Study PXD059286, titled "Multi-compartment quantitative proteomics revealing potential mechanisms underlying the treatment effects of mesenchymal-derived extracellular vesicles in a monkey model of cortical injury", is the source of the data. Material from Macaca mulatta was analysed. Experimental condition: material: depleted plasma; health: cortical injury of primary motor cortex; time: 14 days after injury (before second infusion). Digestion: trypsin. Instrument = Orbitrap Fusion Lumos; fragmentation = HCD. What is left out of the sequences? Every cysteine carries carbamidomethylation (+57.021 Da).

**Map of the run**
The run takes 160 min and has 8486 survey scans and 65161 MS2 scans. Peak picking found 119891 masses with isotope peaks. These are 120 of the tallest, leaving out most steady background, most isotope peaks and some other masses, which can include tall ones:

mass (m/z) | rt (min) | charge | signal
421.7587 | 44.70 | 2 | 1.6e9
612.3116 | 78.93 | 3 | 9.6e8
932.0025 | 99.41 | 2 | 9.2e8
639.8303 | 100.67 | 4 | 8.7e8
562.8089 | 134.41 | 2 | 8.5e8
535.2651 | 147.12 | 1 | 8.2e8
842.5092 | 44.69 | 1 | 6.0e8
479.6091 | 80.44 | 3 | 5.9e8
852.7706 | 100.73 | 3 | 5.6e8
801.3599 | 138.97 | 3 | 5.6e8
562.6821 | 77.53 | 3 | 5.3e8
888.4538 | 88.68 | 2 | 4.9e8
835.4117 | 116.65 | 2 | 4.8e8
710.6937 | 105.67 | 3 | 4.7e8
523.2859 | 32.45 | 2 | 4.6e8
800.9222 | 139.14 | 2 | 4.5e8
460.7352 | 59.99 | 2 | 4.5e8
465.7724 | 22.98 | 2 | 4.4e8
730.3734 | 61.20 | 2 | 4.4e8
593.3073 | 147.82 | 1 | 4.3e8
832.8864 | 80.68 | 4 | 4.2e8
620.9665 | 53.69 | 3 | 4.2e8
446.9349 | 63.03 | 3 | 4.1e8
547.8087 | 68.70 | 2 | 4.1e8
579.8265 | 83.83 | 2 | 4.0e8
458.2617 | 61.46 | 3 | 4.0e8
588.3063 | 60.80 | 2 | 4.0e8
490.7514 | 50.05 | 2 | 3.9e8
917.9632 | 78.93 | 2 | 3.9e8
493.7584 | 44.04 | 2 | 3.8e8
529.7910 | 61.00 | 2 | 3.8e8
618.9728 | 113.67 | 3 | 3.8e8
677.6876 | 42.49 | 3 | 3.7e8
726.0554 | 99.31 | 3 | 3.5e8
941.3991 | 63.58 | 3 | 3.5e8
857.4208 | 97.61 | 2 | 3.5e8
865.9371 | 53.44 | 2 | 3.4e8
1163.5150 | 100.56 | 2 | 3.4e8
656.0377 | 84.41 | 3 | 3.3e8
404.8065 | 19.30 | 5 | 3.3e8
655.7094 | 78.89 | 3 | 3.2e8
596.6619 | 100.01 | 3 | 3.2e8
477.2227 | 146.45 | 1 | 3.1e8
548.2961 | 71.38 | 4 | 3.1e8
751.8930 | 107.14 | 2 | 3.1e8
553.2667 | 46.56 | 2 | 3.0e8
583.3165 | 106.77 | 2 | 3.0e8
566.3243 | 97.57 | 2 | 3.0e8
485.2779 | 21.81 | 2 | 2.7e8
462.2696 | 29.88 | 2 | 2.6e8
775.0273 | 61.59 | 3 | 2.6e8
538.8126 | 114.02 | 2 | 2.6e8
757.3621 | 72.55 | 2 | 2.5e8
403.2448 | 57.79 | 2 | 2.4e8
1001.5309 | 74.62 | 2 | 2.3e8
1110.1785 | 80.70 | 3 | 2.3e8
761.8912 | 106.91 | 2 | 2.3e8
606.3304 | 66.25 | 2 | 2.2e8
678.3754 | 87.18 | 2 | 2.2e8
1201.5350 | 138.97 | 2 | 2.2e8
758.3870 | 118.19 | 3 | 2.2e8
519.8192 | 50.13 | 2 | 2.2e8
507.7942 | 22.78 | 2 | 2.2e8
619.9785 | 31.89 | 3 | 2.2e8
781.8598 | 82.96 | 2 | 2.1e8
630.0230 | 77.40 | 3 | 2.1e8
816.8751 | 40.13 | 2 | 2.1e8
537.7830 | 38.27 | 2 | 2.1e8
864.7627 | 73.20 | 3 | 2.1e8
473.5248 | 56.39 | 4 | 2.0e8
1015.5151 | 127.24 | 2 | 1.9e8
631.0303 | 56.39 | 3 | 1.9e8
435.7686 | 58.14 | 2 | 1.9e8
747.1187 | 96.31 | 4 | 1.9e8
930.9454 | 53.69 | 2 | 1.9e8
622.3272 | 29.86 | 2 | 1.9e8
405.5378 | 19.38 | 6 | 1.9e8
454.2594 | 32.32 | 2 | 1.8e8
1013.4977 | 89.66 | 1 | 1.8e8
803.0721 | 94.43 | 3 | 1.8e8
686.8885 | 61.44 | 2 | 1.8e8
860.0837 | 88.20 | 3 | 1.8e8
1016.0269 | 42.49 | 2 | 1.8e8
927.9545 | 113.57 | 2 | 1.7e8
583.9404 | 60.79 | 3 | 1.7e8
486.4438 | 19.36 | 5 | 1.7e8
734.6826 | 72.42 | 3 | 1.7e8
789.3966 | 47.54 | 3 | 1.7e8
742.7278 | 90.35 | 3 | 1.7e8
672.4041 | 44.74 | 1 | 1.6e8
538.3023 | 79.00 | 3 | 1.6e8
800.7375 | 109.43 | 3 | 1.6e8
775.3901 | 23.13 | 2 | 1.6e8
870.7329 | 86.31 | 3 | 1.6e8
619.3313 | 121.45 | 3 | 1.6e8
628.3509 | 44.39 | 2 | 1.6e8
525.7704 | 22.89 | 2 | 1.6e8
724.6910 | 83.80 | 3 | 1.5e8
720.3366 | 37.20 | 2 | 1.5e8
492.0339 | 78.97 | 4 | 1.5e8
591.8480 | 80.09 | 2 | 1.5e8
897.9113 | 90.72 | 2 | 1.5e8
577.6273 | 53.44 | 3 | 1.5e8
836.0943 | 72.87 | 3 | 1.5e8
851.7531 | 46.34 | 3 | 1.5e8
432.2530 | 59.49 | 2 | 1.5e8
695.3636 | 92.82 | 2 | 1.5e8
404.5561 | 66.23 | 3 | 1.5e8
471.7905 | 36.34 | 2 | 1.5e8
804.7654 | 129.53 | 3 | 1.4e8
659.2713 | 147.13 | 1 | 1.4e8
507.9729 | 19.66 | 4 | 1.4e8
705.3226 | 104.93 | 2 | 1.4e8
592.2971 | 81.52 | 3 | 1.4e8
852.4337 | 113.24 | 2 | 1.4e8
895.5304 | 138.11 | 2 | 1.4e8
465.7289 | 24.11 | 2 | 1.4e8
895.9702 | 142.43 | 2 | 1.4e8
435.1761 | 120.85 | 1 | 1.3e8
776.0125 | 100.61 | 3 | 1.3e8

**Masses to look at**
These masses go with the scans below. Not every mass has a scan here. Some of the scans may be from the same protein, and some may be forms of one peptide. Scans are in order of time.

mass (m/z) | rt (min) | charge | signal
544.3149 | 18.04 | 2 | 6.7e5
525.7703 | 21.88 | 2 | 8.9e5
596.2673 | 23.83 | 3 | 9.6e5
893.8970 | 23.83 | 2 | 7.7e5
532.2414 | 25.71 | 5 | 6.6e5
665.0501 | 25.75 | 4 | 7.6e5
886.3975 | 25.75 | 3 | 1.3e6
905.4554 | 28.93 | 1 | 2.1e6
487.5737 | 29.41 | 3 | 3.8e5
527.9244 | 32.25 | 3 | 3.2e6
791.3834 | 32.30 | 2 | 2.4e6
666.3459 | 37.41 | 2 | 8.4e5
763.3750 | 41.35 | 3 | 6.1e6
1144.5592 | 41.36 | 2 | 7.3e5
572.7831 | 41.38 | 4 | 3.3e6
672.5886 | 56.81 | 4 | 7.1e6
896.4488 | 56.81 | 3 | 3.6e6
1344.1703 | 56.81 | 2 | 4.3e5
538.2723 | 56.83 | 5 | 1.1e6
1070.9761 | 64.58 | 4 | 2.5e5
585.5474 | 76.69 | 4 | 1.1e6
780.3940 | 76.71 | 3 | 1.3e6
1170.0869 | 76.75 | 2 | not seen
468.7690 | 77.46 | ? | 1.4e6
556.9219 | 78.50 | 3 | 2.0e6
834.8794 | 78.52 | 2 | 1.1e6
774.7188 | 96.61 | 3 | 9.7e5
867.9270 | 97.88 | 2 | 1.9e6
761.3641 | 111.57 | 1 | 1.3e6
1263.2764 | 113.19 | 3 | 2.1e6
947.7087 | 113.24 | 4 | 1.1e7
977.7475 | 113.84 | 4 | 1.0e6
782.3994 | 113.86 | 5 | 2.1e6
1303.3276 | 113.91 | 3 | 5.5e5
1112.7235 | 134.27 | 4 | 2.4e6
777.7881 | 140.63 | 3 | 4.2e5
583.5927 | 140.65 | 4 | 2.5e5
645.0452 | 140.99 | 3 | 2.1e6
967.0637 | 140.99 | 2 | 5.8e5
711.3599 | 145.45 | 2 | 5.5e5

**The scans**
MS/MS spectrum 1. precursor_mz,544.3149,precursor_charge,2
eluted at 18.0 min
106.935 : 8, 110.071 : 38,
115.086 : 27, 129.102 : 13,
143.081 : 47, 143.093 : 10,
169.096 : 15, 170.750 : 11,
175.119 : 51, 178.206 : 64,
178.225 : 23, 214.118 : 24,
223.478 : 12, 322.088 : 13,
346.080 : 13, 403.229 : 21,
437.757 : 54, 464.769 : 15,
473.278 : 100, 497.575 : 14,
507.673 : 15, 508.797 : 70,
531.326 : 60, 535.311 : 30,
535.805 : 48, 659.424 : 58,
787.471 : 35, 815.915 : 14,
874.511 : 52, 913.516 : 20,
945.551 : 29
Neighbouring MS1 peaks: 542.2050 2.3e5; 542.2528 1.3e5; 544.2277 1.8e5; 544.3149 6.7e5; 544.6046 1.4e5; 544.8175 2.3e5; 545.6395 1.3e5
Suggested sequence: AAASQKKVER - 99%
From: Fibrinogen beta chain (FGB, F6UZ87)
Peaks accounted for:
106.935 : 8 [?], 110.071 : 38 [?],
115.086 : 27 [a2], 129.102 : 13 [?],
143.081 : 47 [b2], 143.093 : 10 [?],
169.096 : 15 [?], 170.750 : 11 [?],
175.119 : 51 [y1], 178.206 : 64 [?],
178.225 : 23 [?], 214.118 : 24 [b3],
223.478 : 12 [?], 322.088 : 13 [?],
346.080 : 13 [?], 403.229 : 21 [y3],
437.757 : 54 [y7++], 464.769 : 15 [y8-NH3++],
473.278 : 100 [y8++], 497.575 : 14 [?],
507.673 : 15 [?], 508.797 : 70 [y9++],
531.326 : 60 [y4], 535.311 : 30 [precursor-H2O++],
535.805 : 48 [precursor-NH3++], 659.424 : 58 [y5],
787.471 : 35 [y6], 815.915 : 14 [?],
874.511 : 52 [y7], 913.516 : 20 [b9],
945.551 : 29 [y8]

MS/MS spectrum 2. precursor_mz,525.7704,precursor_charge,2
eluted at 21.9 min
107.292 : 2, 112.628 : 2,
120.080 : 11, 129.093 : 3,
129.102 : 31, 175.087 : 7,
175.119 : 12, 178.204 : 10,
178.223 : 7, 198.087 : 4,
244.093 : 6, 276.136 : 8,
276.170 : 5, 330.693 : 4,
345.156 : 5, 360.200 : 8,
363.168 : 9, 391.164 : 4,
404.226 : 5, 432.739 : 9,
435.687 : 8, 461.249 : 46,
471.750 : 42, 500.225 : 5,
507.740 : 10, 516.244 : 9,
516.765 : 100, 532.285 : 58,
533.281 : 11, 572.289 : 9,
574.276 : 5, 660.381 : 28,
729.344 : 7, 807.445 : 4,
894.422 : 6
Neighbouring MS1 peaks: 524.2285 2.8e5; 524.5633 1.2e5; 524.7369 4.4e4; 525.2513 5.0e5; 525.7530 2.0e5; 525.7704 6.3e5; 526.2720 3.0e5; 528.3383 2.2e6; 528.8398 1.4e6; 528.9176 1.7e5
Suggested sequence: EGGFKATGQR - 99%
From: Extracellular matrix protein 1 (ECM1, A0A5K1UPK1)
Peaks accounted for:
107.292 : 2 [?], 112.628 : 2 [?],
120.080 : 11 [Imm-F], 129.093 : 3 [?],
129.102 : 31 [?], 175.087 : 7 [?],
175.119 : 12 [y1], 178.204 : 10 [?],
178.223 : 7 [?], 198.087 : 4 [?],
244.093 : 6 [b3], 276.136 : 8 [?],
276.170 : 5 [internal-FK], 330.693 : 4 [y6++],
345.156 : 5 [?], 360.200 : 8 [y3],
363.168 : 9 [a4], 391.164 : 4 [b4],
404.226 : 5 [y7++], 432.739 : 9 [y8++],
435.687 : 8 [?], 461.249 : 46 [y4],
471.750 : 42 [?], 500.225 : 5 [?],
507.740 : 10 [?], 516.244 : 9 [?],
516.765 : 100 [precursor-H2O++], 532.285 : 58 [y5],
533.281 : 11 [?], 572.289 : 9 [b6-H2O],
574.276 : 5 [?], 660.381 : 28 [y6],
729.344 : 7 [?], 807.445 : 4 [y7],
894.422 : 6 [?]

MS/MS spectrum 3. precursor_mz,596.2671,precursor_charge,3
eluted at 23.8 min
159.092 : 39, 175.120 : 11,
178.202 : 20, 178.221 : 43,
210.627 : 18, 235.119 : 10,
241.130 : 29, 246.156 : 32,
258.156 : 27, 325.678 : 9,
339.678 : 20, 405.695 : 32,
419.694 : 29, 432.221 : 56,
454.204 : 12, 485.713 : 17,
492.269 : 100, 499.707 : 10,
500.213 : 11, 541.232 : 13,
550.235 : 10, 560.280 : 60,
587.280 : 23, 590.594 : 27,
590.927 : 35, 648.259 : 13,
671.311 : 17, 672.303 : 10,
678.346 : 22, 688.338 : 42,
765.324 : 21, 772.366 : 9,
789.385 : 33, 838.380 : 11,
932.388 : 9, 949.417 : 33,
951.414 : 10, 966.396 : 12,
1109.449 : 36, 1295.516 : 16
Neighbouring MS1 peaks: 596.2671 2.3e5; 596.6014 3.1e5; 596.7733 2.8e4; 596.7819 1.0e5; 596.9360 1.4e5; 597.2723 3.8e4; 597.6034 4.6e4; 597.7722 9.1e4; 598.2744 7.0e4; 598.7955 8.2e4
Suggested sequence: TRPHWCCTQQGEAR - 99%
From: Extracellular matrix protein 1 (ECM1, A0A5K1UPK1)
Peaks accounted for:
159.092 : 39 [Imm-W], 175.120 : 11 [y1],
178.202 : 20 [?], 178.221 : 43 [?],
210.627 : 18 [?], 235.119 : 10 [internal-PH],
241.130 : 29 [b2-NH3], 246.156 : 32 [y2],
258.156 : 27 [b2], 325.678 : 9 [?],
339.678 : 20 [b5++], 405.695 : 32 [?],
419.694 : 29 [b6++], 432.221 : 56 [y4],
454.204 : 12 [?], 485.713 : 17 [?],
492.269 : 100 [b4], 499.707 : 10 [b7++],
500.213 : 11 [b7++ isotope], 541.232 : 13 [b8-H2O++],
550.235 : 10 [b8++], 560.280 : 60 [y5],
587.280 : 23 [?], 590.594 : 27 [precursor-NH3+++],
590.927 : 35 [precursor-NH3+++ isotope], 648.259 : 13 [?],
671.311 : 17 [y6-NH3], 672.303 : 10 [?],
678.346 : 22 [b5], 688.338 : 42 [y6],
765.324 : 21 [y12++], 772.366 : 9 [y7-NH3],
789.385 : 33 [y7], 838.380 : 11 [b6],
932.388 : 9 [y8-NH3], 949.417 : 33 [y8],
951.414 : 10 [?], 966.396 : 12 [?],
1109.449 : 36 [y9], 1295.516 : 16 [?]

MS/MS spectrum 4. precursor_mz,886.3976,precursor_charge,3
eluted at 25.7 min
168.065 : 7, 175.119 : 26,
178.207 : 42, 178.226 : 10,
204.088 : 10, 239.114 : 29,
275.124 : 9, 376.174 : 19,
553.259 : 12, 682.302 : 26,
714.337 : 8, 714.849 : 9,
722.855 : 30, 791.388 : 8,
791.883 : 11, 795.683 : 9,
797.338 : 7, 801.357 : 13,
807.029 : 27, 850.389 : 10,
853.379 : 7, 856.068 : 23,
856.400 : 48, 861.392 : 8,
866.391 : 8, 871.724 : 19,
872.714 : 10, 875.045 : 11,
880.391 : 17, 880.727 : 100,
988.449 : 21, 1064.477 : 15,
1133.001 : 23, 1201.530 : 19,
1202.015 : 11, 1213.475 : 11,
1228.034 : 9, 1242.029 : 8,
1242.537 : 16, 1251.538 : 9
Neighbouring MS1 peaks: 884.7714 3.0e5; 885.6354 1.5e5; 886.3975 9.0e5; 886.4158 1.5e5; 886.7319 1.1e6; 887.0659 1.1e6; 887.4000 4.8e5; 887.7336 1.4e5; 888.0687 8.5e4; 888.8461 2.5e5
Suggested sequence: THHHSCCRHPPSPIRDECFAR - 90%
From: Extracellular matrix protein 1 (ECM1, A0A5K1UPK1)
Peaks accounted for:
168.065 : 7 [?], 175.119 : 26 [y1],
178.207 : 42 [?], 178.226 : 10 [?],
204.088 : 10 [?], 239.114 : 29 [b2],
275.124 : 9 [internal-HH], 376.174 : 19 [b3],
553.259 : 12 [y4], 682.302 : 26 [y5],
714.337 : 8 [y12-NH3++], 714.849 : 9 [?],
722.855 : 30 [y12++], 791.388 : 8 [y13++],
791.883 : 11 [y13++ isotope], 795.683 : 9 [?],
797.338 : 7 [y6], 801.357 : 13 [?],
807.029 : 27 [y19+++], 850.389 : 10 [?],
853.379 : 7 [?], 856.068 : 23 [?],
856.400 : 48 [?], 861.392 : 8 [?],
866.391 : 8 [?], 871.724 : 19 [?],
872.714 : 10 [?], 875.045 : 11 [?],
880.391 : 17 [precursor-H2O+++], 880.727 : 100 [precursor-NH3+++],
988.449 : 21 [b16++], 1064.477 : 15 [y17-NH3++],
1133.001 : 23 [b18++], 1201.530 : 19 [y19-NH3++],
1202.015 : 11 [?], 1213.475 : 11 [b9],
1228.034 : 9 [?], 1242.029 : 8 [b20++],
1242.537 : 16 [b20++ isotope], 1251.538 : 9 [?]

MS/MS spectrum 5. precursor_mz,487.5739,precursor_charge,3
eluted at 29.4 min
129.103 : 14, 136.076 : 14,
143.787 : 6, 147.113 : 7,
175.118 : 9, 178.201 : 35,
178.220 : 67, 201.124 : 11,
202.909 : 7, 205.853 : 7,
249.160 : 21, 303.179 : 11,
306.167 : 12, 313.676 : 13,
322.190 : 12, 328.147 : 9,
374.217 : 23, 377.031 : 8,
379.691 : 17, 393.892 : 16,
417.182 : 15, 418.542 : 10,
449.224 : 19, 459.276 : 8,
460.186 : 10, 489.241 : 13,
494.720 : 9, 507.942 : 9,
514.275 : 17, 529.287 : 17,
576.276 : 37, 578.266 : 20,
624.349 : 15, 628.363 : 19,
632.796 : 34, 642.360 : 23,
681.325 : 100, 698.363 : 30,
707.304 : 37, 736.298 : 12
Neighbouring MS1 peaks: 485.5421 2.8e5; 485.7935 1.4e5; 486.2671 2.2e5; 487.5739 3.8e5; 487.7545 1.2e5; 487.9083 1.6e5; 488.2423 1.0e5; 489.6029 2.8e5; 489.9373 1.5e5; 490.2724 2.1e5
Suggested sequence: VPFRGAPCSDAAGR - 99%
From: Di-N-acetylchitobiase (EGK_21572, G8F195)
Peaks accounted for:
129.103 : 14 [?], 136.076 : 14 [?],
143.787 : 6 [?], 147.113 : 7 [?],
175.118 : 9 [y1], 178.201 : 35 [?],
178.220 : 67 [?], 201.124 : 11 [?],
202.909 : 7 [?], 205.853 : 7 [?],
249.160 : 21 [?], 303.179 : 11 [y3],
306.167 : 12 [b6-NH3++], 313.676 : 13 [?],
322.190 : 12 [?], 328.147 : 9 [?],
374.217 : 23 [y4], 377.031 : 8 [?],
379.691 : 17 [?], 393.892 : 16 [?],
417.182 : 15 [y8++], 418.542 : 10 [?],
449.224 : 19 [?], 459.276 : 8 [?],
460.186 : 10 [?], 489.241 : 13 [y5],
494.720 : 9 [?], 507.942 : 9 [?],
514.275 : 17 [?], 529.287 : 17 [internal-PFRGA],
576.276 : 37 [y6], 578.266 : 20 [?],
624.349 : 15 [?], 628.363 : 19 [b6],
632.796 : 34 [y12++], 642.360 : 23 [?],
681.325 : 100 [y13++], 698.363 : 30 [?],
707.304 : 37 [?], 736.298 : 12 [y7]

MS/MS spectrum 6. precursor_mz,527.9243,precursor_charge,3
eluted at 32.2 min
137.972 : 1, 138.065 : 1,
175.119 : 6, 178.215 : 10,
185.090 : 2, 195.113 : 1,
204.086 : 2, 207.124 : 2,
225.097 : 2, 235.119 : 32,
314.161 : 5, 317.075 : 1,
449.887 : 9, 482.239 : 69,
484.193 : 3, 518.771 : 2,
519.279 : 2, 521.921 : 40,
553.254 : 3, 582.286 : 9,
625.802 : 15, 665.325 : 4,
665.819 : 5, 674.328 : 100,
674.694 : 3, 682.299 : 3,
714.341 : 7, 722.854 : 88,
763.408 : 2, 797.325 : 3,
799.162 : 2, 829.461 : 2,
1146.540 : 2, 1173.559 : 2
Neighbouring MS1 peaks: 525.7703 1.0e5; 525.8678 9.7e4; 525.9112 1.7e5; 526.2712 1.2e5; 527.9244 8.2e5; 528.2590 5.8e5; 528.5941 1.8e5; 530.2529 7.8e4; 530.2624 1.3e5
Against scan 4, the neutral mass is about 1075.42 Da lighter. The peaks in common include scan 4's y1, y4, y5, y6 and y12++.
Suggested sequence: HPPSPIRDECFAR - 99%
From: Extracellular matrix protein 1 (ECM1, A0A5K1UPK1)
Peaks accounted for:
137.972 : 1 [?], 138.065 : 1 [?],
175.119 : 6 [y1], 178.215 : 10 [?],
185.090 : 2 [internal-PS], 195.113 : 1 [internal-PP],
204.086 : 2 [?], 207.124 : 2 [a2],
225.097 : 2 [?], 235.119 : 32 [b2],
314.161 : 5 [b3-H2O], 317.075 : 1 [?],
449.887 : 9 [y11+++], 482.239 : 69 [y12+++],
484.193 : 3 [?], 518.771 : 2 [?],
519.279 : 2 [?], 521.921 : 40 [precursor-H2O+++],
553.254 : 3 [y4], 582.286 : 9 [y9++],
625.802 : 15 [y10++], 665.325 : 4 [y11-H2O++],
665.819 : 5 [y11-NH3++], 674.328 : 100 [y11++],
674.694 : 3 [?], 682.299 : 3 [y5],
714.341 : 7 [y12-NH3++], 722.854 : 88 [y12++],
763.408 : 2 [?], 797.325 : 3 [y6],
799.162 : 2 [?], 829.461 : 2 [?],
1146.540 : 2 [y9-NH3], 1173.559 : 2 [?]

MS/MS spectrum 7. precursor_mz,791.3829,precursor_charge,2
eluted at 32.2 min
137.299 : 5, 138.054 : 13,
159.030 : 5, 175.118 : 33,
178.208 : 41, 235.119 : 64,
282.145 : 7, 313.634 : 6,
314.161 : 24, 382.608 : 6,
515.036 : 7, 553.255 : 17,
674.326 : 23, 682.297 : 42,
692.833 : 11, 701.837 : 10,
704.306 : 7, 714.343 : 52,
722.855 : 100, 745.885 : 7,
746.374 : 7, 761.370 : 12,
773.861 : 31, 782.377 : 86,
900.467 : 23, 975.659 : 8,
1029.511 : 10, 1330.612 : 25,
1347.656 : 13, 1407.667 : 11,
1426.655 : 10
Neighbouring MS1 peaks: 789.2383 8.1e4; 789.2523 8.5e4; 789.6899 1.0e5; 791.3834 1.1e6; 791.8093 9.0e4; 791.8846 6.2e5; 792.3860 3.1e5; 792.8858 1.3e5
Same neutral mass as scan 6, at another charge and at about the same time. The peaks in common include scan 6's b2, y1, y4, y5, y11++ and y12++.
Suggested sequence: HPPSPIRDECFAR - 90%
From: Extracellular matrix protein 1 (ECM1, A0A5K1UPK1)
Peaks accounted for:
137.299 : 5 [?], 138.054 : 13 [?],
159.030 : 5 [?], 175.118 : 33 [y1],
178.208 : 41 [?], 235.119 : 64 [b2],
282.145 : 7 [internal-PPS], 313.634 : 6 [?],
314.161 : 24 [b3-H2O], 382.608 : 6 [?],
515.036 : 7 [?], 553.255 : 17 [y4],
674.326 : 23 [y11++], 682.297 : 42 [y5],
692.833 : 11 [?], 701.837 : 10 [?],
704.306 : 7 [?], 714.343 : 52 [y12-NH3++],
722.855 : 100 [y12++], 745.885 : 7 [?],
746.374 : 7 [?], 761.370 : 12 [?],
773.861 : 31 [?], 782.377 : 86 [precursor-H2O++],
900.467 : 23 [b8], 975.659 : 8 [?],
1029.511 : 10 [b9], 1330.612 : 25 [y11-NH3],
1347.656 : 13 [y11], 1407.667 : 11 [?],
1426.655 : 10 [?]

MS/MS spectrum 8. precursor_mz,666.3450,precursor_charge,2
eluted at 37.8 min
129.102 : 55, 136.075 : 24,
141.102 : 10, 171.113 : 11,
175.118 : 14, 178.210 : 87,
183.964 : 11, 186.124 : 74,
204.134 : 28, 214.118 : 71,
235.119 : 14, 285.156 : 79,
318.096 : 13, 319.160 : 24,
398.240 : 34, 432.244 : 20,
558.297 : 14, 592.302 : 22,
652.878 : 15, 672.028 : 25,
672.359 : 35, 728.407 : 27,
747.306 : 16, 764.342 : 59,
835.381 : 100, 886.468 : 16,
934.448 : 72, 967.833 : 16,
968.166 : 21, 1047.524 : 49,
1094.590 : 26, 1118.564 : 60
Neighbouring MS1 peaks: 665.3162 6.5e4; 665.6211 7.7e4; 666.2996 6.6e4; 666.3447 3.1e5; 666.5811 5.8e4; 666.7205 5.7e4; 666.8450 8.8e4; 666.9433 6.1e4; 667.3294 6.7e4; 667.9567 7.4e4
Suggested sequence: NVALVAGDTENTK - 99%
From: Extracellular matrix protein 1 (ECM1, A0A5K1UPK1)
Peaks accounted for:
129.102 : 55 [y1-H2O], 136.075 : 24 [?],
141.102 : 10 [?], 171.113 : 11 [internal-VA],
175.118 : 14 [?], 178.210 : 87 [?],
183.964 : 11 [?], 186.124 : 74 [a2],
204.134 : 28 [?], 214.118 : 71 [b2],
235.119 : 14 [?], 285.156 : 79 [b3],
318.096 : 13 [?], 319.160 : 24 [?],
398.240 : 34 [b4], 432.244 : 20 [?],
558.297 : 14 [?], 592.302 : 22 [?],
652.878 : 15 [?], 672.028 : 25 [?],
672.359 : 35 [?], 728.407 : 27 [?],
747.306 : 16 [?], 764.342 : 59 [y7],
835.381 : 100 [y8], 886.468 : 16 [?],
934.448 : 72 [y9], 967.833 : 16 [?],
968.166 : 21 [?], 1047.524 : 49 [y10],
1094.590 : 26 [?], 1118.564 : 60 [y11]

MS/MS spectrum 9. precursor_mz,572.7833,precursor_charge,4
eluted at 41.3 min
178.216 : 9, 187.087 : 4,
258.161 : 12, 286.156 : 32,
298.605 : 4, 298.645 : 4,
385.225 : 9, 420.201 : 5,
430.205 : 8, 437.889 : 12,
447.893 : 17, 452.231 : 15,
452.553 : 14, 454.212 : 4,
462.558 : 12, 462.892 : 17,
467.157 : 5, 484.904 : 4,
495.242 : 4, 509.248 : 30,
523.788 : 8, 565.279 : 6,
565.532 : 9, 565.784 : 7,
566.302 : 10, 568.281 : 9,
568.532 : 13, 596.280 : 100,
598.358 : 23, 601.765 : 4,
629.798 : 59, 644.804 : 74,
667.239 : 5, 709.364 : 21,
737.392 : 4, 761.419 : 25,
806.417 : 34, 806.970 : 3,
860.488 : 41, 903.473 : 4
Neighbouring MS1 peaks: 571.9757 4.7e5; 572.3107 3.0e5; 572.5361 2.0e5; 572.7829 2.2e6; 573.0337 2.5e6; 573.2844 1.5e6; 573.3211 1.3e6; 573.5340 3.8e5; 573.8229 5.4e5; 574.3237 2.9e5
Suggested sequence: KREEAPSLRPAPPPISGGGYR with an iron(III) ion in place of three protons (+52.911 Da) (unlocalised) - 90%
From: Fibrinogen beta chain (FGB, F6UZ87)
Peaks accounted for:
178.216 : 9 [?], 187.087 : 4 [?],
258.161 : 12 [?], 286.156 : 32 [?],
298.605 : 4 [b4++], 298.645 : 4 [y6++],
385.225 : 9 [?], 420.201 : 5 [?],
430.205 : 8 [b11+++], 437.889 : 12 [?],
447.893 : 17 [?], 452.231 : 15 [y4],
452.553 : 14 [?], 454.212 : 4 [?],
462.558 : 12 [b12+++], 462.892 : 17 [b12+++ isotope],
467.157 : 5 [b3], 484.904 : 4 [?],
495.242 : 4 [?], 509.248 : 30 [y5],
523.788 : 8 [?], 565.279 : 6 [?],
565.532 : 9 [?], 565.784 : 7 [?],
566.302 : 10 [?], 568.281 : 9 [precursor-H2O++++],
568.532 : 13 [precursor-NH3++++], 596.280 : 100 [y6],
598.358 : 23 [?], 601.765 : 4 [?],
629.798 : 59 [?], 644.804 : 74 [b11++],
667.239 : 5 [b5], 709.364 : 21 [y7],
737.392 : 4 [?], 761.419 : 25 [?],
806.417 : 34 [y8], 806.970 : 3 [?],
860.488 : 41 [?], 903.473 : 4 [y9]

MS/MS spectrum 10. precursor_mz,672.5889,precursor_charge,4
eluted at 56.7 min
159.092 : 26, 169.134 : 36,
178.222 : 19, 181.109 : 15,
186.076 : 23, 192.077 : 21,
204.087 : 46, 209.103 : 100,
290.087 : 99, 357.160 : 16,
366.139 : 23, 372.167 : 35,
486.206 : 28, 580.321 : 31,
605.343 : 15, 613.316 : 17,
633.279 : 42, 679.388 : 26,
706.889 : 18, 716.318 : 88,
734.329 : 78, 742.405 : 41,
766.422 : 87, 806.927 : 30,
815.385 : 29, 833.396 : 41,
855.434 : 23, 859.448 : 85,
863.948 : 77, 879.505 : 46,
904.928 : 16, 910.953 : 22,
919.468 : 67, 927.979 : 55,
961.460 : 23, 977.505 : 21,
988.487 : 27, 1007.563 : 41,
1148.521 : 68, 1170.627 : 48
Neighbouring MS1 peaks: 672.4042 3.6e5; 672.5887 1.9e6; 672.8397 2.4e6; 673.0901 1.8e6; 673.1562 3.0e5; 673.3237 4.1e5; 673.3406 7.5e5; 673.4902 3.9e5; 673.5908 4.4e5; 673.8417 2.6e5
Suggested sequence: AHYGGFTVQNEANKYQISVNKYR - 99%
From: Fibrinogen beta chain (FGB, F6UZ87)
Peaks accounted for:
159.092 : 26 [?], 169.134 : 36 [?],
178.222 : 19 [?], 181.109 : 15 [a2],
186.076 : 23 [?], 192.077 : 21 [?],
204.087 : 46 [?], 209.103 : 100 [b2],
290.087 : 99 [?], 357.160 : 16 [?],
366.139 : 23 [?], 372.167 : 35 [b3],
486.206 : 28 [b5], 580.321 : 31 [y4],
605.343 : 15 [?], 613.316 : 17 [?],
633.279 : 42 [b6], 679.388 : 26 [y5],
706.889 : 18 [y11++], 716.318 : 88 [b7-H2O],
734.329 : 78 [b7], 742.405 : 41 [y12++],
766.422 : 87 [y6], 806.927 : 30 [y13++],
815.385 : 29 [b8-H2O], 833.396 : 41 [b8],
855.434 : 23 [y14-NH3++], 859.448 : 85 [?],
863.948 : 77 [y14++], 879.505 : 46 [y7],
904.928 : 16 [b16++], 910.953 : 22 [?],
919.468 : 67 [y15-NH3++], 927.979 : 55 [y15++],
961.460 : 23 [b9], 977.505 : 21 [y16++],
988.487 : 27 [?], 1007.563 : 41 [y8],
1148.521 : 68 [?], 1170.627 : 48 [y9]

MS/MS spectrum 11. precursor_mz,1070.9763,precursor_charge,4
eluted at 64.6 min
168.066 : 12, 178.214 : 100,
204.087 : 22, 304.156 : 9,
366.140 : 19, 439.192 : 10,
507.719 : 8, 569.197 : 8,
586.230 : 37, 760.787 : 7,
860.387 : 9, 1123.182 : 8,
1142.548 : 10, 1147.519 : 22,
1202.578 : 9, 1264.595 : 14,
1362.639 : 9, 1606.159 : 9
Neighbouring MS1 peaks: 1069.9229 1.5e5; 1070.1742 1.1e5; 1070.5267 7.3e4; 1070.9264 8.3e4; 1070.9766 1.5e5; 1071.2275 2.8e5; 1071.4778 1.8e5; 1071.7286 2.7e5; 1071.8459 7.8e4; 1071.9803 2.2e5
Suggested sequence: not identified

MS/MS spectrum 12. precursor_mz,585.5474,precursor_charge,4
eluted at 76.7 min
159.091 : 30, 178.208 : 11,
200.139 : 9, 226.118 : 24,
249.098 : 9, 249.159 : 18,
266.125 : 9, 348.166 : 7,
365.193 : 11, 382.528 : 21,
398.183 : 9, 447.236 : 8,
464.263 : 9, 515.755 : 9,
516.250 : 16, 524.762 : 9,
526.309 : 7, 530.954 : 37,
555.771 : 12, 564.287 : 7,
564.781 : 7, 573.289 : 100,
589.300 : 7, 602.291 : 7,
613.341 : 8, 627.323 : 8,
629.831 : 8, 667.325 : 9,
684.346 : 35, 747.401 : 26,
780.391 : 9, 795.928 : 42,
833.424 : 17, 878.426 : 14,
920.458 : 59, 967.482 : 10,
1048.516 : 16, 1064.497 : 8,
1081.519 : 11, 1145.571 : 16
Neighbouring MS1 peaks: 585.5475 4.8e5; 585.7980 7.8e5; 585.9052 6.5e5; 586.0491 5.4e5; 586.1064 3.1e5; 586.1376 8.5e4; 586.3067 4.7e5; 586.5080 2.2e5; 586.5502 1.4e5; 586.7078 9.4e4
Suggested sequence: QHVVYGPWNLPQSGYSHLTR - 99%
From: Extracellular matrix protein 1 (ECM1, A0A5K1UPK1)
Peaks accounted for:
159.091 : 30 [Imm-W], 178.208 : 11 [?],
200.139 : 9 [?], 226.118 : 24 [internal-PQ],
249.098 : 9 [b2-NH3], 249.159 : 18 [?],
266.125 : 9 [b2], 348.166 : 7 [b3-NH3],
365.193 : 11 [b3], 382.528 : 21 [y10+++],
398.183 : 9 [internal-PWN], 447.236 : 8 [b4-NH3],
464.263 : 9 [b4], 515.755 : 9 [y9-H2O++],
516.250 : 16 [y9-NH3++], 524.762 : 9 [y9++],
526.309 : 7 [y4], 530.954 : 37 [?],
555.771 : 12 [?], 564.287 : 7 [y10-H2O++],
564.781 : 7 [y10-NH3++], 573.289 : 100 [y10++],
589.300 : 7 [?], 602.291 : 7 [?],
613.341 : 8 [y5], 627.323 : 8 [b5],
629.831 : 8 [y11++], 667.325 : 9 [b6-NH3],
684.346 : 35 [b6], 747.401 : 26 [?],
780.391 : 9 [precursor+++], 795.928 : 42 [?],
833.424 : 17 [y7], 878.426 : 14 [?],
920.458 : 59 [y8], 967.482 : 10 [b8],
1048.516 : 16 [y9], 1064.497 : 8 [b9-NH3],
1081.519 : 11 [b9], 1145.571 : 16 [y10]

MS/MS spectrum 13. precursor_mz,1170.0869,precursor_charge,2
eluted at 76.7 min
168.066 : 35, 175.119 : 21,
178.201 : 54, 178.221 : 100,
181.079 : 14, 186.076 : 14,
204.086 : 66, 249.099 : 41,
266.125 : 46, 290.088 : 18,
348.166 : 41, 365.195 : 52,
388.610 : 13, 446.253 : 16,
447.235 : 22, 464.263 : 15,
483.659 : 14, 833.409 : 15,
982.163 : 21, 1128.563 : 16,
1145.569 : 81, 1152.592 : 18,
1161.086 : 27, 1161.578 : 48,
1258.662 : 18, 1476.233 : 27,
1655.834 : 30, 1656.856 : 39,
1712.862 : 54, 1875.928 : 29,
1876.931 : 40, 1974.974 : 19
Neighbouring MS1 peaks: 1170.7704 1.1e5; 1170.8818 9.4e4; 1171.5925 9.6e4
The same neutral mass as scan 12, at another charge and at about the same time. Recurring here: scan 12's b2, b3, b4 and y10.
Suggested sequence: QHVVYGPWNLPQSGYSHLTR - 90%
From: Extracellular matrix protein 1 (ECM1, A0A5K1UPK1)
Peaks accounted for:
168.066 : 35 [?], 175.119 : 21 [y1],
178.201 : 54 [?], 178.221 : 100 [?],
181.079 : 14 [?], 186.076 : 14 [?],
204.086 : 66 [?], 249.099 : 41 [b2-NH3],
266.125 : 46 [b2], 290.088 : 18 [?],
348.166 : 41 [b3-NH3], 365.195 : 52 [b3],
388.610 : 13 [?], 446.253 : 16 [b4-H2O],
447.235 : 22 [b4-NH3], 464.263 : 15 [b4],
483.659 : 14 [?], 833.409 : 15 [?],
982.163 : 21 [?], 1128.563 : 16 [y10-NH3],
1145.569 : 81 [y10], 1152.592 : 18 [?],
1161.086 : 27 [precursor-H2O++], 1161.578 : 48 [precursor-NH3++],
1258.662 : 18 [y11], 1476.233 : 27 [?],
1655.834 : 30 [y14], 1656.856 : 39 [?],
1712.862 : 54 [y15], 1875.928 : 29 [y16],
1876.931 : 40 [y16 isotope], 1974.974 : 19 [y17]

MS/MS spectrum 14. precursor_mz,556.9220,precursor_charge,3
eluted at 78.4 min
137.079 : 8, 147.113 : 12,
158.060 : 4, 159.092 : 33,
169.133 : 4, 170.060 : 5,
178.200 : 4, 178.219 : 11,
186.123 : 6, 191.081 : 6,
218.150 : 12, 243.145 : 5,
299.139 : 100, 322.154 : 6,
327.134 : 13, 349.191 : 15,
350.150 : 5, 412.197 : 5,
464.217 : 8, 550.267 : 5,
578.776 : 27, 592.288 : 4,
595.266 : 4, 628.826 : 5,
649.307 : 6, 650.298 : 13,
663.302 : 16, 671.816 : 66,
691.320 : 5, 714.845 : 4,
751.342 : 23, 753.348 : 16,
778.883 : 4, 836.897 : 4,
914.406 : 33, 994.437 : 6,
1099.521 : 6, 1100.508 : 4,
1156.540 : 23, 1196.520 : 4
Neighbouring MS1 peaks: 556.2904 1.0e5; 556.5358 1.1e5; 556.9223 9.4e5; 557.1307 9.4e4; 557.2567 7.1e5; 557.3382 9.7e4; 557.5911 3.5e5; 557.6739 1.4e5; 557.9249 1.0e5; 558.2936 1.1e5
Suggested sequence: YYWGGKYTWDMAK - 99%
From: Fibrinogen beta chain (FGB, F6UZ87)
Peaks accounted for:
137.079 : 8 [?], 147.113 : 12 [y1],
158.060 : 4 [?], 159.092 : 33 [Imm-W],
169.133 : 4 [?], 170.060 : 5 [?],
178.200 : 4 [?], 178.219 : 11 [?],
186.123 : 6 [internal-GK], 191.081 : 6 [?],
218.150 : 12 [y2], 243.145 : 5 [internal-GGK],
299.139 : 100 [a2], 322.154 : 6 [internal-YW-CO],
327.134 : 13 [b2], 349.191 : 15 [y3],
350.150 : 5 [internal-YW], 412.197 : 5 [?],
464.217 : 8 [y4], 550.267 : 5 [y9++],
578.776 : 27 [y10++], 592.288 : 4 [?],
595.266 : 4 [?], 628.826 : 5 [?],
649.307 : 6 [?], 650.298 : 13 [y5],
663.302 : 16 [y11-NH3++], 671.816 : 66 [y11++],
691.320 : 5 [?], 714.845 : 4 [?],
751.342 : 23 [y6], 753.348 : 16 [y12++],
778.883 : 4 [?], 836.897 : 4 [?],
914.406 : 33 [y7], 994.437 : 6 [?],
1099.521 : 6 [y9], 1100.508 : 4 [?],
1156.540 : 23 [y10], 1196.520 : 4 [?]

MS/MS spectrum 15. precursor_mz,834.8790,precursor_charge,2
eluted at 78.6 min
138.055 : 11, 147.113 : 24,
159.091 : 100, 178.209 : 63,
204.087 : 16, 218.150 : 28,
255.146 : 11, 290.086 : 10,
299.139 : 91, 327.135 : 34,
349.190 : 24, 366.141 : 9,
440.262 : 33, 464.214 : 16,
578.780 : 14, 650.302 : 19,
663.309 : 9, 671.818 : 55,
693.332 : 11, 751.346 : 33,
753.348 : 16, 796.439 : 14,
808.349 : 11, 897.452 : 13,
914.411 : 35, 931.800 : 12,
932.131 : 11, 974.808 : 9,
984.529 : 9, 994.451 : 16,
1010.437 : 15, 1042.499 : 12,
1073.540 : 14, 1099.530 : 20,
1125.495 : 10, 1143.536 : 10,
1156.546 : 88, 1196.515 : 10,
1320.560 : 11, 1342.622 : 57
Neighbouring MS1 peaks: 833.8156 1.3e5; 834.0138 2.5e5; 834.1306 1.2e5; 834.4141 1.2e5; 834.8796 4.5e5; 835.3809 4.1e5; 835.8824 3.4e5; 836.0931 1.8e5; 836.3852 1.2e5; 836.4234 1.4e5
Same neutral mass as scan 14, in a different charge state and at about the same time. The peaks in common include scan 14's y5, y6, y7, y9, y10, y10++, y11++ and y12++.
Suggested sequence: YYWGGKYTWDMAK - 99%
From: Fibrinogen beta chain (FGB, F6UZ87)
Peaks accounted for:
138.055 : 11 [?], 147.113 : 24 [y1],
159.091 : 100 [Imm-W], 178.209 : 63 [?],
204.087 : 16 [?], 218.150 : 28 [y2],
255.146 : 11 [?], 290.086 : 10 [?],
299.139 : 91 [a2], 327.135 : 34 [b2],
349.190 : 24 [y3], 366.141 : 9 [?],
440.262 : 33 [?], 464.214 : 16 [y4],
578.780 : 14 [y10++], 650.302 : 19 [y5],
663.309 : 9 [y11-NH3++], 671.818 : 55 [y11++],
693.332 : 11 [?], 751.346 : 33 [y6],
753.348 : 16 [y12++], 796.439 : 14 [?],
808.349 : 11 [?], 897.452 : 13 [?],
914.411 : 35 [y7], 931.800 : 12 [?],
932.131 : 11 [?], 974.808 : 9 [?],
984.529 : 9 [?], 994.451 : 16 [?],
1010.437 : 15 [?], 1042.499 : 12 [y8],
1073.540 : 14 [?], 1099.530 : 20 [y9],
1125.495 : 10 [?], 1143.536 : 10 [?],
1156.546 : 88 [y10], 1196.515 : 10 [?],
1320.560 : 11 [b10], 1342.622 : 57 [y11]

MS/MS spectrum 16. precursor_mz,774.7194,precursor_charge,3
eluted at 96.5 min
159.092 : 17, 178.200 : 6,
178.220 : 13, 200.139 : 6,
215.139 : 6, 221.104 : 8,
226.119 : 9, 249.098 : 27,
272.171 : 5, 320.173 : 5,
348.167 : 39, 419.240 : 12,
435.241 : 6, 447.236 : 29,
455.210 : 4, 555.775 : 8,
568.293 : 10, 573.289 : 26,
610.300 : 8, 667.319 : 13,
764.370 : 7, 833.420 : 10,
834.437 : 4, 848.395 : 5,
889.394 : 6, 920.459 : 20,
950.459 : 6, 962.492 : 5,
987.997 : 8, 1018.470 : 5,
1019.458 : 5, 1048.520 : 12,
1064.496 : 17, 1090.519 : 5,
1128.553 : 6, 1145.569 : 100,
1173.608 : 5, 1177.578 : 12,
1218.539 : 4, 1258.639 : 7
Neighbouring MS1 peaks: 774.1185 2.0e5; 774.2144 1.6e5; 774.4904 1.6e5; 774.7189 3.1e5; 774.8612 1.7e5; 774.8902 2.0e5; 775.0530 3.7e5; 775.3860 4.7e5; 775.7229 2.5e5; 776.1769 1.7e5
Compared with scan 13, the neutral mass is about 17.02 Da lighter. Shared peaks include that scan's y10. Shifted by that mass: scan 13's b2 to 249.10, b3 to 348.17, b4 to 447.24.
Suggested sequence: (-17.03)-QHVVYGPWNLPQSGYSHLTR - 99%
From: Extracellular matrix protein 1 (ECM1, A0A5K1UPK1)
Peaks accounted for:
159.092 : 17 [Imm-W], 178.200 : 6 [?],
178.220 : 13 [?], 200.139 : 6 [?],
215.139 : 6 [internal-LT], 221.104 : 8 [a2],
226.119 : 9 [internal-PQ], 249.098 : 27 [b2],
272.171 : 5 [?], 320.173 : 5 [a3],
348.167 : 39 [b3], 419.240 : 12 [a4],
435.241 : 6 [?], 447.236 : 29 [b4],
455.210 : 4 [?], 555.775 : 8 [?],
568.293 : 10 [?], 573.289 : 26 [y10++],
610.300 : 8 [b5], 667.319 : 13 [b6],
764.370 : 7 [b7], 833.420 : 10 [y7],
834.437 : 4 [?], 848.395 : 5 [?],
889.394 : 6 [?], 920.459 : 20 [y8],
950.459 : 6 [b8], 962.492 : 5 [?],
987.997 : 8 [y17++], 1018.470 : 5 [?],
1019.458 : 5 [?], 1048.520 : 12 [y9],
1064.496 : 17 [b9], 1090.519 : 5 [?],
1128.553 : 6 [y10-NH3], 1145.569 : 100 [y10],
1173.608 : 5 [?], 1177.578 : 12 [b10],
1218.539 : 4 [?], 1258.639 : 7 [?]

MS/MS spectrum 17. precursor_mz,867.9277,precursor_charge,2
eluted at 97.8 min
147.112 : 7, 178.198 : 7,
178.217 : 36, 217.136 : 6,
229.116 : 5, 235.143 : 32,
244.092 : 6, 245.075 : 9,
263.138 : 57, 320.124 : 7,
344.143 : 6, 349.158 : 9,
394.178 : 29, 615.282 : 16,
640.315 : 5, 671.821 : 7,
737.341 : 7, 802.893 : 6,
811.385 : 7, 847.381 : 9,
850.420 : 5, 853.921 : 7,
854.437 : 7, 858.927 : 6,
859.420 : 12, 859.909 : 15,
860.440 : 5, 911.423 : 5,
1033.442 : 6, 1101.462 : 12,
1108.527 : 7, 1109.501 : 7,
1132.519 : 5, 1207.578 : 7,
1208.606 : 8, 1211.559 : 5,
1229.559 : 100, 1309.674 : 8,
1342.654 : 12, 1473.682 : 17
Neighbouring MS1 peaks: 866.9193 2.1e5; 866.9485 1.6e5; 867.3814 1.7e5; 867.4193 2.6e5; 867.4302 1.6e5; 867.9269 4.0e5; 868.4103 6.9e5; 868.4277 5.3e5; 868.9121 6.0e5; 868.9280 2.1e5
Suggested sequence: no peptide assigned

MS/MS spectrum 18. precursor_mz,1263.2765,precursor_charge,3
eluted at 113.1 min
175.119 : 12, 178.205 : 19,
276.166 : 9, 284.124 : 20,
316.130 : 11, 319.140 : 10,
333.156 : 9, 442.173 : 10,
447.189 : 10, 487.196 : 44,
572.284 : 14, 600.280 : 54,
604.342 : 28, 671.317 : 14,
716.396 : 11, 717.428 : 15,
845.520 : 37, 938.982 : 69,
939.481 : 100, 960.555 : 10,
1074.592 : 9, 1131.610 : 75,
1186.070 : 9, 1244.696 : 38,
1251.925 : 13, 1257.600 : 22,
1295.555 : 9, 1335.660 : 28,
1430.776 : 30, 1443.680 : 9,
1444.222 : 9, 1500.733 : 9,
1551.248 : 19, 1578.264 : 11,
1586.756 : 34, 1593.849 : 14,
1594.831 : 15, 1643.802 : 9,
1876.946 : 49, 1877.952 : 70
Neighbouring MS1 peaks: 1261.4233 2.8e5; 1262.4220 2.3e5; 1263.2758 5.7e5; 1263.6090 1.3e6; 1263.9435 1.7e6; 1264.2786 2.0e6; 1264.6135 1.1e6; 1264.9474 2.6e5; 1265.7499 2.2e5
Suggested sequence: QGFGNIATNTDGKNYCGLPGEYWLGNDKISQLTR - 90%
From: Fibrinogen beta chain (FGB, F6UZ87)
Peaks accounted for:
175.119 : 12 [y1], 178.205 : 19 [?],
276.166 : 9 [y2], 284.124 : 20 [internal-PGE],
316.130 : 11 [b3-NH3], 319.140 : 10 [internal-FGN],
333.156 : 9 [b3], 442.173 : 10 [?],
447.189 : 10 [internal-PGEY], 487.196 : 44 [b5-NH3],
572.284 : 14 [?], 600.280 : 54 [b6-NH3],
604.342 : 28 [y5], 671.317 : 14 [b7-NH3],
716.396 : 11 [?], 717.428 : 15 [y6],
845.520 : 37 [y7], 938.982 : 69 [y16++],
939.481 : 100 [y16++ isotope], 960.555 : 10 [y8],
1074.592 : 9 [y9], 1131.610 : 75 [y10],
1186.070 : 9 [?], 1244.696 : 38 [y11],
1251.925 : 13 [?], 1257.600 : 22 [precursor-NH3+++],
1295.555 : 9 [?], 1335.660 : 28 [?],
1430.776 : 30 [y12], 1443.680 : 9 [?],
1444.222 : 9 [?], 1500.733 : 9 [?],
1551.248 : 19 [?], 1578.264 : 11 [?],
1586.756 : 34 [?], 1593.849 : 14 [y13],
1594.831 : 15 [?], 1643.802 : 9 [?],
1876.946 : 49 [y16], 1877.952 : 70 [y16 isotope]

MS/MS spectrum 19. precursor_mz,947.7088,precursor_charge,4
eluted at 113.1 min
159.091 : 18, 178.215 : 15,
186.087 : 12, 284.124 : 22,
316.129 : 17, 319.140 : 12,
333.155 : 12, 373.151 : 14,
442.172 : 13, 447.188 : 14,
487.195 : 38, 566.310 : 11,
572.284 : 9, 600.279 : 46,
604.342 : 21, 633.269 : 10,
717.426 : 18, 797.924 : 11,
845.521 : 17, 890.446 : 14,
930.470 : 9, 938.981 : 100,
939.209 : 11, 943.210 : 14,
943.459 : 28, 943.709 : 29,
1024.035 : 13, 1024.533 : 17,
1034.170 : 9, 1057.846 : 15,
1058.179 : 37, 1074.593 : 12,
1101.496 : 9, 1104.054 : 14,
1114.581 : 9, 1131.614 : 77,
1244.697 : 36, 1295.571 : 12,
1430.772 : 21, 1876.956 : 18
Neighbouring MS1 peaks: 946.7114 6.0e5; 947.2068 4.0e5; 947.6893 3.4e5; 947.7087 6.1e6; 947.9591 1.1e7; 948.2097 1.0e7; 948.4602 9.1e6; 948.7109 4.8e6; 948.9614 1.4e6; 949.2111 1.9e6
The same neutral mass as scan 18, at another charge and at about the same time. Shared peaks include scan 18's y6, y7, y9, y10, y11, y12, y16 and y16++.
Suggested sequence: QGFGNIATNTDGKNYCGLPGEYWLGNDKISQLTR - 90%
From: Fibrinogen beta chain (FGB, F6UZ87)
Peaks accounted for:
159.091 : 18 [Imm-W], 178.215 : 15 [?],
186.087 : 12 [b2], 284.124 : 22 [internal-PGE],
316.129 : 17 [b3-NH3], 319.140 : 12 [internal-FGN],
333.155 : 12 [b3], 373.151 : 14 [b4-NH3],
442.172 : 13 [?], 447.188 : 14 [internal-PGEY],
487.195 : 38 [b5-NH3], 566.310 : 11 [y10++],
572.284 : 9 [?], 600.279 : 46 [b6-NH3],
604.342 : 21 [y5], 633.269 : 10 [internal-PGEYW],
717.426 : 18 [y6], 797.924 : 11 [?],
845.521 : 17 [y7], 890.446 : 14 [?],
930.470 : 9 [y16-NH3++], 938.981 : 100 [y16++],
939.209 : 11 [?], 943.210 : 14 [precursor-H2O++++],
943.459 : 28 [precursor-NH3++++], 943.709 : 29 [precursor-NH3++++ isotope],
1024.035 : 13 [y18++], 1024.533 : 17 [y18++ isotope],
1034.170 : 9 [y27+++], 1057.846 : 15 [y28+++],
1058.179 : 37 [y28+++ isotope], 1074.593 : 12 [y9],
1101.496 : 9 [b11-H2O], 1104.054 : 14 [y19++],
1114.581 : 9 [y10-NH3], 1131.614 : 77 [y10],
1244.697 : 36 [y11], 1295.571 : 12 [?],
1430.772 : 21 [y12], 1876.956 : 18 [y16]

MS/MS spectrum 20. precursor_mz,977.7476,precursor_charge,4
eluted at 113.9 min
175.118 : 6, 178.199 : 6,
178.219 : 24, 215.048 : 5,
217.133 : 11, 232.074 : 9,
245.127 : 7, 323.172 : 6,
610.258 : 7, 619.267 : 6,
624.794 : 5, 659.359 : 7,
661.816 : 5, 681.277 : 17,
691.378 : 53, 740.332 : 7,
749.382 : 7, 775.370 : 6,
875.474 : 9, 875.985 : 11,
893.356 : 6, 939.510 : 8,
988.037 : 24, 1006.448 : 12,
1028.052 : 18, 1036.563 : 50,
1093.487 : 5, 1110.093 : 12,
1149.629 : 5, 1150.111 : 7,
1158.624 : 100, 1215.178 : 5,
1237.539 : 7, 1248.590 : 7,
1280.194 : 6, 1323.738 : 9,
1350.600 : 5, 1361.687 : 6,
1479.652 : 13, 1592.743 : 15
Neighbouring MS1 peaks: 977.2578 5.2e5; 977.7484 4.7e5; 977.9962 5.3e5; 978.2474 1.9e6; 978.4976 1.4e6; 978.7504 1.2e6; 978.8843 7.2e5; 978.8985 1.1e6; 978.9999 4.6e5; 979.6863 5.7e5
Suggested sequence: ACPSHQPDISSGLELPFPPGAPTLDNIKNICHLRR - 90%
From: Extracellular matrix protein 1 (ECM1, A0A5K1UPK1)
Peaks accounted for:
175.118 : 6 [y1], 178.199 : 6 [?],
178.219 : 24 [?], 215.048 : 5 [?],
217.133 : 11 [internal-PF-CO], 232.074 : 9 [b2],
245.127 : 7 [internal-PF], 323.172 : 6 [internal-PPGA],
610.258 : 7 [b12-H2O++], 619.267 : 6 [b12++],
624.794 : 5 [?], 659.359 : 7 [?],
661.816 : 5 [?], 681.277 : 17 [b6],
691.378 : 53 [y18+++], 740.332 : 7 [b14++],
749.382 : 7 [?], 775.370 : 6 [?],
875.474 : 9 [y14++], 875.985 : 11 [?],
893.356 : 6 [b8], 939.510 : 8 [y16++],
988.037 : 24 [y17++], 1006.448 : 12 [b9],
1028.052 : 18 [y18-NH3++], 1036.563 : 50 [y18++],
1093.487 : 5 [b10], 1110.093 : 12 [y19++],
1149.629 : 5 [y20-H2O++], 1150.111 : 7 [y20-NH3++],
1158.624 : 100 [y20++], 1215.178 : 5 [y21++],
1237.539 : 7 [b12], 1248.590 : 7 [?],
1280.194 : 6 [?], 1323.738 : 9 [y10],
1350.600 : 5 [b13], 1361.687 : 6 [?],
1479.652 : 13 [b14], 1592.743 : 15 [b15]

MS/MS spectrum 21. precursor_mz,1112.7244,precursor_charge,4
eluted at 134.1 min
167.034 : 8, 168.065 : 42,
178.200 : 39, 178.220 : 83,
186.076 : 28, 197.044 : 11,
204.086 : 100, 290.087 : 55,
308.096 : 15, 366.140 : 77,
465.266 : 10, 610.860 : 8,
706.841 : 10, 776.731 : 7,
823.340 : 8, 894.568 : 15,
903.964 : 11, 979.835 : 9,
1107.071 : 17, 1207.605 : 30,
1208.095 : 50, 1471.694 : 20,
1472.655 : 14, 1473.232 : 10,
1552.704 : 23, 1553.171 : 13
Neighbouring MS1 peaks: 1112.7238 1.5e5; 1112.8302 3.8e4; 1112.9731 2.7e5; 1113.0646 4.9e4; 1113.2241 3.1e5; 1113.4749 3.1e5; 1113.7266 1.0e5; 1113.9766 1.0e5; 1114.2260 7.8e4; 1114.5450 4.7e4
Suggested sequence: unidentified

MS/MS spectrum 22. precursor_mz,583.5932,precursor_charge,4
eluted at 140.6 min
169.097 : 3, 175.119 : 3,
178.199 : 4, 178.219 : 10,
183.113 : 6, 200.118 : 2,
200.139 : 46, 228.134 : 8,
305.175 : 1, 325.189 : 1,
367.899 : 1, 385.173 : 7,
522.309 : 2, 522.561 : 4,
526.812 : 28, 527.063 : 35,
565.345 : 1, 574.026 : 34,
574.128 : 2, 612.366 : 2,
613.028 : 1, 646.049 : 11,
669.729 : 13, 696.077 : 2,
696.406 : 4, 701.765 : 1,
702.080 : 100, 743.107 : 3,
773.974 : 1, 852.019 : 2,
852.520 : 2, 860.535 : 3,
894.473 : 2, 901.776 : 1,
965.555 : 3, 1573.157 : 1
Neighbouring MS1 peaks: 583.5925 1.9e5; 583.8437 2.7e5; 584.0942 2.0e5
Suggested sequence: NLPATDPLQRELLALIRLER - 85%
From: Extracellular matrix protein 1 (ECM1, A0A5K1UPK1)
Peaks accounted for:
169.097 : 3 [internal-PA], 175.119 : 3 [y1],
178.199 : 4 [?], 178.219 : 10 [?],
183.113 : 6 [?], 200.118 : 2 [?],
200.139 : 46 [a2], 228.134 : 8 [b2],
305.175 : 1 [?], 325.189 : 1 [b3],
367.899 : 1 [?], 385.173 : 7 [internal-PATD],
522.309 : 2 [?], 522.561 : 4 [?],
526.812 : 28 [y18++++], 527.063 : 35 [y18++++ isotope],
565.345 : 1 [?], 574.026 : 34 [y14+++],
574.128 : 2 [?], 612.366 : 2 [y15+++],
613.028 : 1 [?], 646.049 : 11 [y16+++],
669.729 : 13 [y17+++], 696.077 : 2 [?],
696.406 : 4 [?], 701.765 : 1 [?],
702.080 : 100 [y18+++], 743.107 : 3 [?],
773.974 : 1 [?], 852.019 : 2 [y14-NH3++],
852.520 : 2 [y14-NH3++ isotope], 860.535 : 3 [y14++],
894.473 : 2 [?], 901.776 : 1 [?],
965.555 : 3 [?], 1573.157 : 1 [?]

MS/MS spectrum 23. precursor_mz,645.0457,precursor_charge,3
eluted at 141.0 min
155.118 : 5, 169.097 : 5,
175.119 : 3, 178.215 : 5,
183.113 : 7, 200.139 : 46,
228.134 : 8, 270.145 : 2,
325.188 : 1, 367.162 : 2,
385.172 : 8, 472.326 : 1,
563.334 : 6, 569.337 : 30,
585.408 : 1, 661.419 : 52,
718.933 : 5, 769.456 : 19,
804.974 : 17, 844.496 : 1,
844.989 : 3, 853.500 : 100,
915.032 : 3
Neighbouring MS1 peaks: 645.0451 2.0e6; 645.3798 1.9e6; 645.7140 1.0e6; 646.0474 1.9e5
Relative to scan 22, the neutral mass is about 398.23 Da lighter. Recurring here: that scan's b2, b3 and y1. Moved by the same mass, divided by the ion's charge: that scan's y14++ to 661.42 (y11++ here), y18+++ to 569.34 (y15+++ here).
Suggested sequence: NLPATDPLQRELLALIR - 99%
From: Extracellular matrix protein 1 (ECM1, A0A5K1UPK1)
Peaks accounted for:
155.118 : 5 [?], 169.097 : 5 [internal-PA],
175.119 : 3 [y1], 178.215 : 5 [?],
183.113 : 7 [?], 200.139 : 46 [a2],
228.134 : 8 [b2], 270.145 : 2 [internal-PAT],
325.188 : 1 [b3], 367.162 : 2 [?],
385.172 : 8 [internal-PATD], 472.326 : 1 [y4],
563.334 : 6 [?], 569.337 : 30 [y15+++],
585.408 : 1 [y5], 661.419 : 52 [y11++],
718.933 : 5 [y12++], 769.456 : 19 [y13++],
804.974 : 17 [y14++], 844.496 : 1 [y15-H2O++],
844.989 : 3 [y15-NH3++], 853.500 : 100 [y15++],
915.032 : 3 [?]

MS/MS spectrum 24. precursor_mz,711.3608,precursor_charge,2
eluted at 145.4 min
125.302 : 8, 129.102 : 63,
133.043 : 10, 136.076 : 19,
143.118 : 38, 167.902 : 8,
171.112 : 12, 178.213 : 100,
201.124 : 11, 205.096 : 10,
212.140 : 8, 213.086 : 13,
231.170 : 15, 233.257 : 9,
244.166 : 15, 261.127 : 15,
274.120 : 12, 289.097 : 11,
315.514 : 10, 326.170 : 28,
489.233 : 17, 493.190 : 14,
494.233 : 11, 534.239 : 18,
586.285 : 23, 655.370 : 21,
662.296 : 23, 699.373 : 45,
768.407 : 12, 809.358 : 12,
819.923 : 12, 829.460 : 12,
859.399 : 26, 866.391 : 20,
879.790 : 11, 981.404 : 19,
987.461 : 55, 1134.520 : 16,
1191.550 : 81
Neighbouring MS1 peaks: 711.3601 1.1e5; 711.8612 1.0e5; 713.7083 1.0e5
Suggested sequence: DPLPYICQFGIV - 98%
From: C-type lectin domain family 3 member B (CLEC3B, F6T0W5)
Peaks accounted for:
125.302 : 8 [?], 129.102 : 63 [?],
133.043 : 10 [Imm-C(cam)], 136.076 : 19 [Imm-Y],
143.118 : 38 [?], 167.902 : 8 [?],
171.112 : 12 [?], 178.213 : 100 [?],
201.124 : 11 [?], 205.096 : 10 [?],
212.140 : 8 [?], 213.086 : 13 [b2],
231.170 : 15 [y2], 233.257 : 9 [?],
244.166 : 15 [?], 261.127 : 15 [?],
274.120 : 12 [?], 289.097 : 11 [?],
315.514 : 10 [?], 326.170 : 28 [b3],
489.233 : 17 [?], 493.190 : 14 [?],
494.233 : 11 [?], 534.239 : 18 [internal-PYIC],
586.285 : 23 [b5], 655.370 : 21 [?],
662.296 : 23 [internal-PYICQ], 699.373 : 45 [b6],
768.407 : 12 [?], 809.358 : 12 [internal-PYICQF],
819.923 : 12 [?], 829.460 : 12 [?],
859.399 : 26 [b7], 866.391 : 20 [?],
879.790 : 11 [?], 981.404 : 19 [?],
987.461 : 55 [b8], 1134.520 : 16 [b9],
1191.550 : 81 [b10]

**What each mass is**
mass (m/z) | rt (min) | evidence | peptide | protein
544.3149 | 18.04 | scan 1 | AAASQKKVER | FGB
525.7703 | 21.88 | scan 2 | EGGFKATGQR | ECM1
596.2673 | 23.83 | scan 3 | TRPHWCCTQQGEAR | ECM1
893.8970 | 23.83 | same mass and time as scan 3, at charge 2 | TRPHWCCTQQGEAR | ECM1
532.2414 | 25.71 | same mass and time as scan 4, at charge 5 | THHHSCCRHPPSPIRDECFAR | ECM1
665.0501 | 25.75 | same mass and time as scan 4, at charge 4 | THHHSCCRHPPSPIRDECFAR | ECM1
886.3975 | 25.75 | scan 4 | THHHSCCRHPPSPIRDECFAR | ECM1
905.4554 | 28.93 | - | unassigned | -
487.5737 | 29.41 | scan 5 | VPFRGAPCSDAAGR | Di-N-acetylchitobiase (G8F195)
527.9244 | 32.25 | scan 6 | HPPSPIRDECFAR | ECM1
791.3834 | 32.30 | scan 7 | HPPSPIRDECFAR | ECM1
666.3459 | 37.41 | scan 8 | NVALVAGDTENTK | ECM1
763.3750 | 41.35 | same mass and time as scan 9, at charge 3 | KREEAPSLRPAPPPISGGGYR and an iron(III) ion in place of three protons (+52.911 Da), position not fixed by the fragments | FGB
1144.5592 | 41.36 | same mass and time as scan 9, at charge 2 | KREEAPSLRPAPPPISGGGYR with an iron(III) ion in place of three protons (+52.911 Da) (unlocalised) | FGB
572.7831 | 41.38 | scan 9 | KREEAPSLRPAPPPISGGGYR with an iron(III) ion in place of three protons (+52.911 Da) (unlocalised) | FGB
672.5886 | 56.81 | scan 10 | AHYGGFTVQNEANKYQISVNKYR | FGB
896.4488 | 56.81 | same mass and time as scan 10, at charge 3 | AHYGGFTVQNEANKYQISVNKYR | FGB
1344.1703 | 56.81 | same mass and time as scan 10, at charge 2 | AHYGGFTVQNEANKYQISVNKYR | FGB
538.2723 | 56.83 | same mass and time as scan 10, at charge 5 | AHYGGFTVQNEANKYQISVNKYR | FGB
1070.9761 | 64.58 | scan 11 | unassigned | -
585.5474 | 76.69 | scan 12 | QHVVYGPWNLPQSGYSHLTR | ECM1
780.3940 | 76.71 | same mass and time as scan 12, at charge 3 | QHVVYGPWNLPQSGYSHLTR | ECM1
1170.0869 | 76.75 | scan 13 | QHVVYGPWNLPQSGYSHLTR | ECM1
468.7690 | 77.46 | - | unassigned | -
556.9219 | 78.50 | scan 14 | YYWGGKYTWDMAK | FGB
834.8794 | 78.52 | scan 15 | YYWGGKYTWDMAK | FGB
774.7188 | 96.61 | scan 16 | (-17.03)-QHVVYGPWNLPQSGYSHLTR | ECM1
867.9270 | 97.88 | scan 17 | unassigned | -
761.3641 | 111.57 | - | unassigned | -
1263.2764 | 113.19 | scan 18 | QGFGNIATNTDGKNYCGLPGEYWLGNDKISQLTR | FGB
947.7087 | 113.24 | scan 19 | QGFGNIATNTDGKNYCGLPGEYWLGNDKISQLTR | FGB
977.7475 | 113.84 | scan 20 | ACPSHQPDISSGLELPFPPGAPTLDNIKNICHLRR | ECM1
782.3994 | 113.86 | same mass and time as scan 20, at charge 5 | ACPSHQPDISSGLELPFPPGAPTLDNIKNICHLRR | ECM1
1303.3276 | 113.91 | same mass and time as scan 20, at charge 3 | ACPSHQPDISSGLELPFPPGAPTLDNIKNICHLRR | ECM1
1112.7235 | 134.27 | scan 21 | unassigned | -
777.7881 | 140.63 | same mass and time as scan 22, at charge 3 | NLPATDPLQRELLALIRLER | ECM1
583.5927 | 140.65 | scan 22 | NLPATDPLQRELLALIRLER | ECM1
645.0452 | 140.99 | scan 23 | NLPATDPLQRELLALIR | ECM1
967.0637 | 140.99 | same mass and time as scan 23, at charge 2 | NLPATDPLQRELLALIR | ECM1
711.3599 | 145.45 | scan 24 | DPLPYICQFGIV | CLEC3B

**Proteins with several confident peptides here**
- Scans 1, 9, 10, 14, 15, 18 and 19: 5 peptides of Fibrinogen beta chain (FGB, F6UZ87). These scans cover residues 52-72, 78-87, 301-334, 354-376 and 446-458 of its 491 residues.
- Scans 2, 3, 4, 6, 7, 8, 12, 13, 16, 20, 22 and 23: 9 peptides of Extracellular matrix protein 1 (ECM1, A0A5K1UPK1). These scans cover residues 22-31, 213-232, 280-293, 310-344, 351-370, 405-425 and 533-545 of its 567 residues.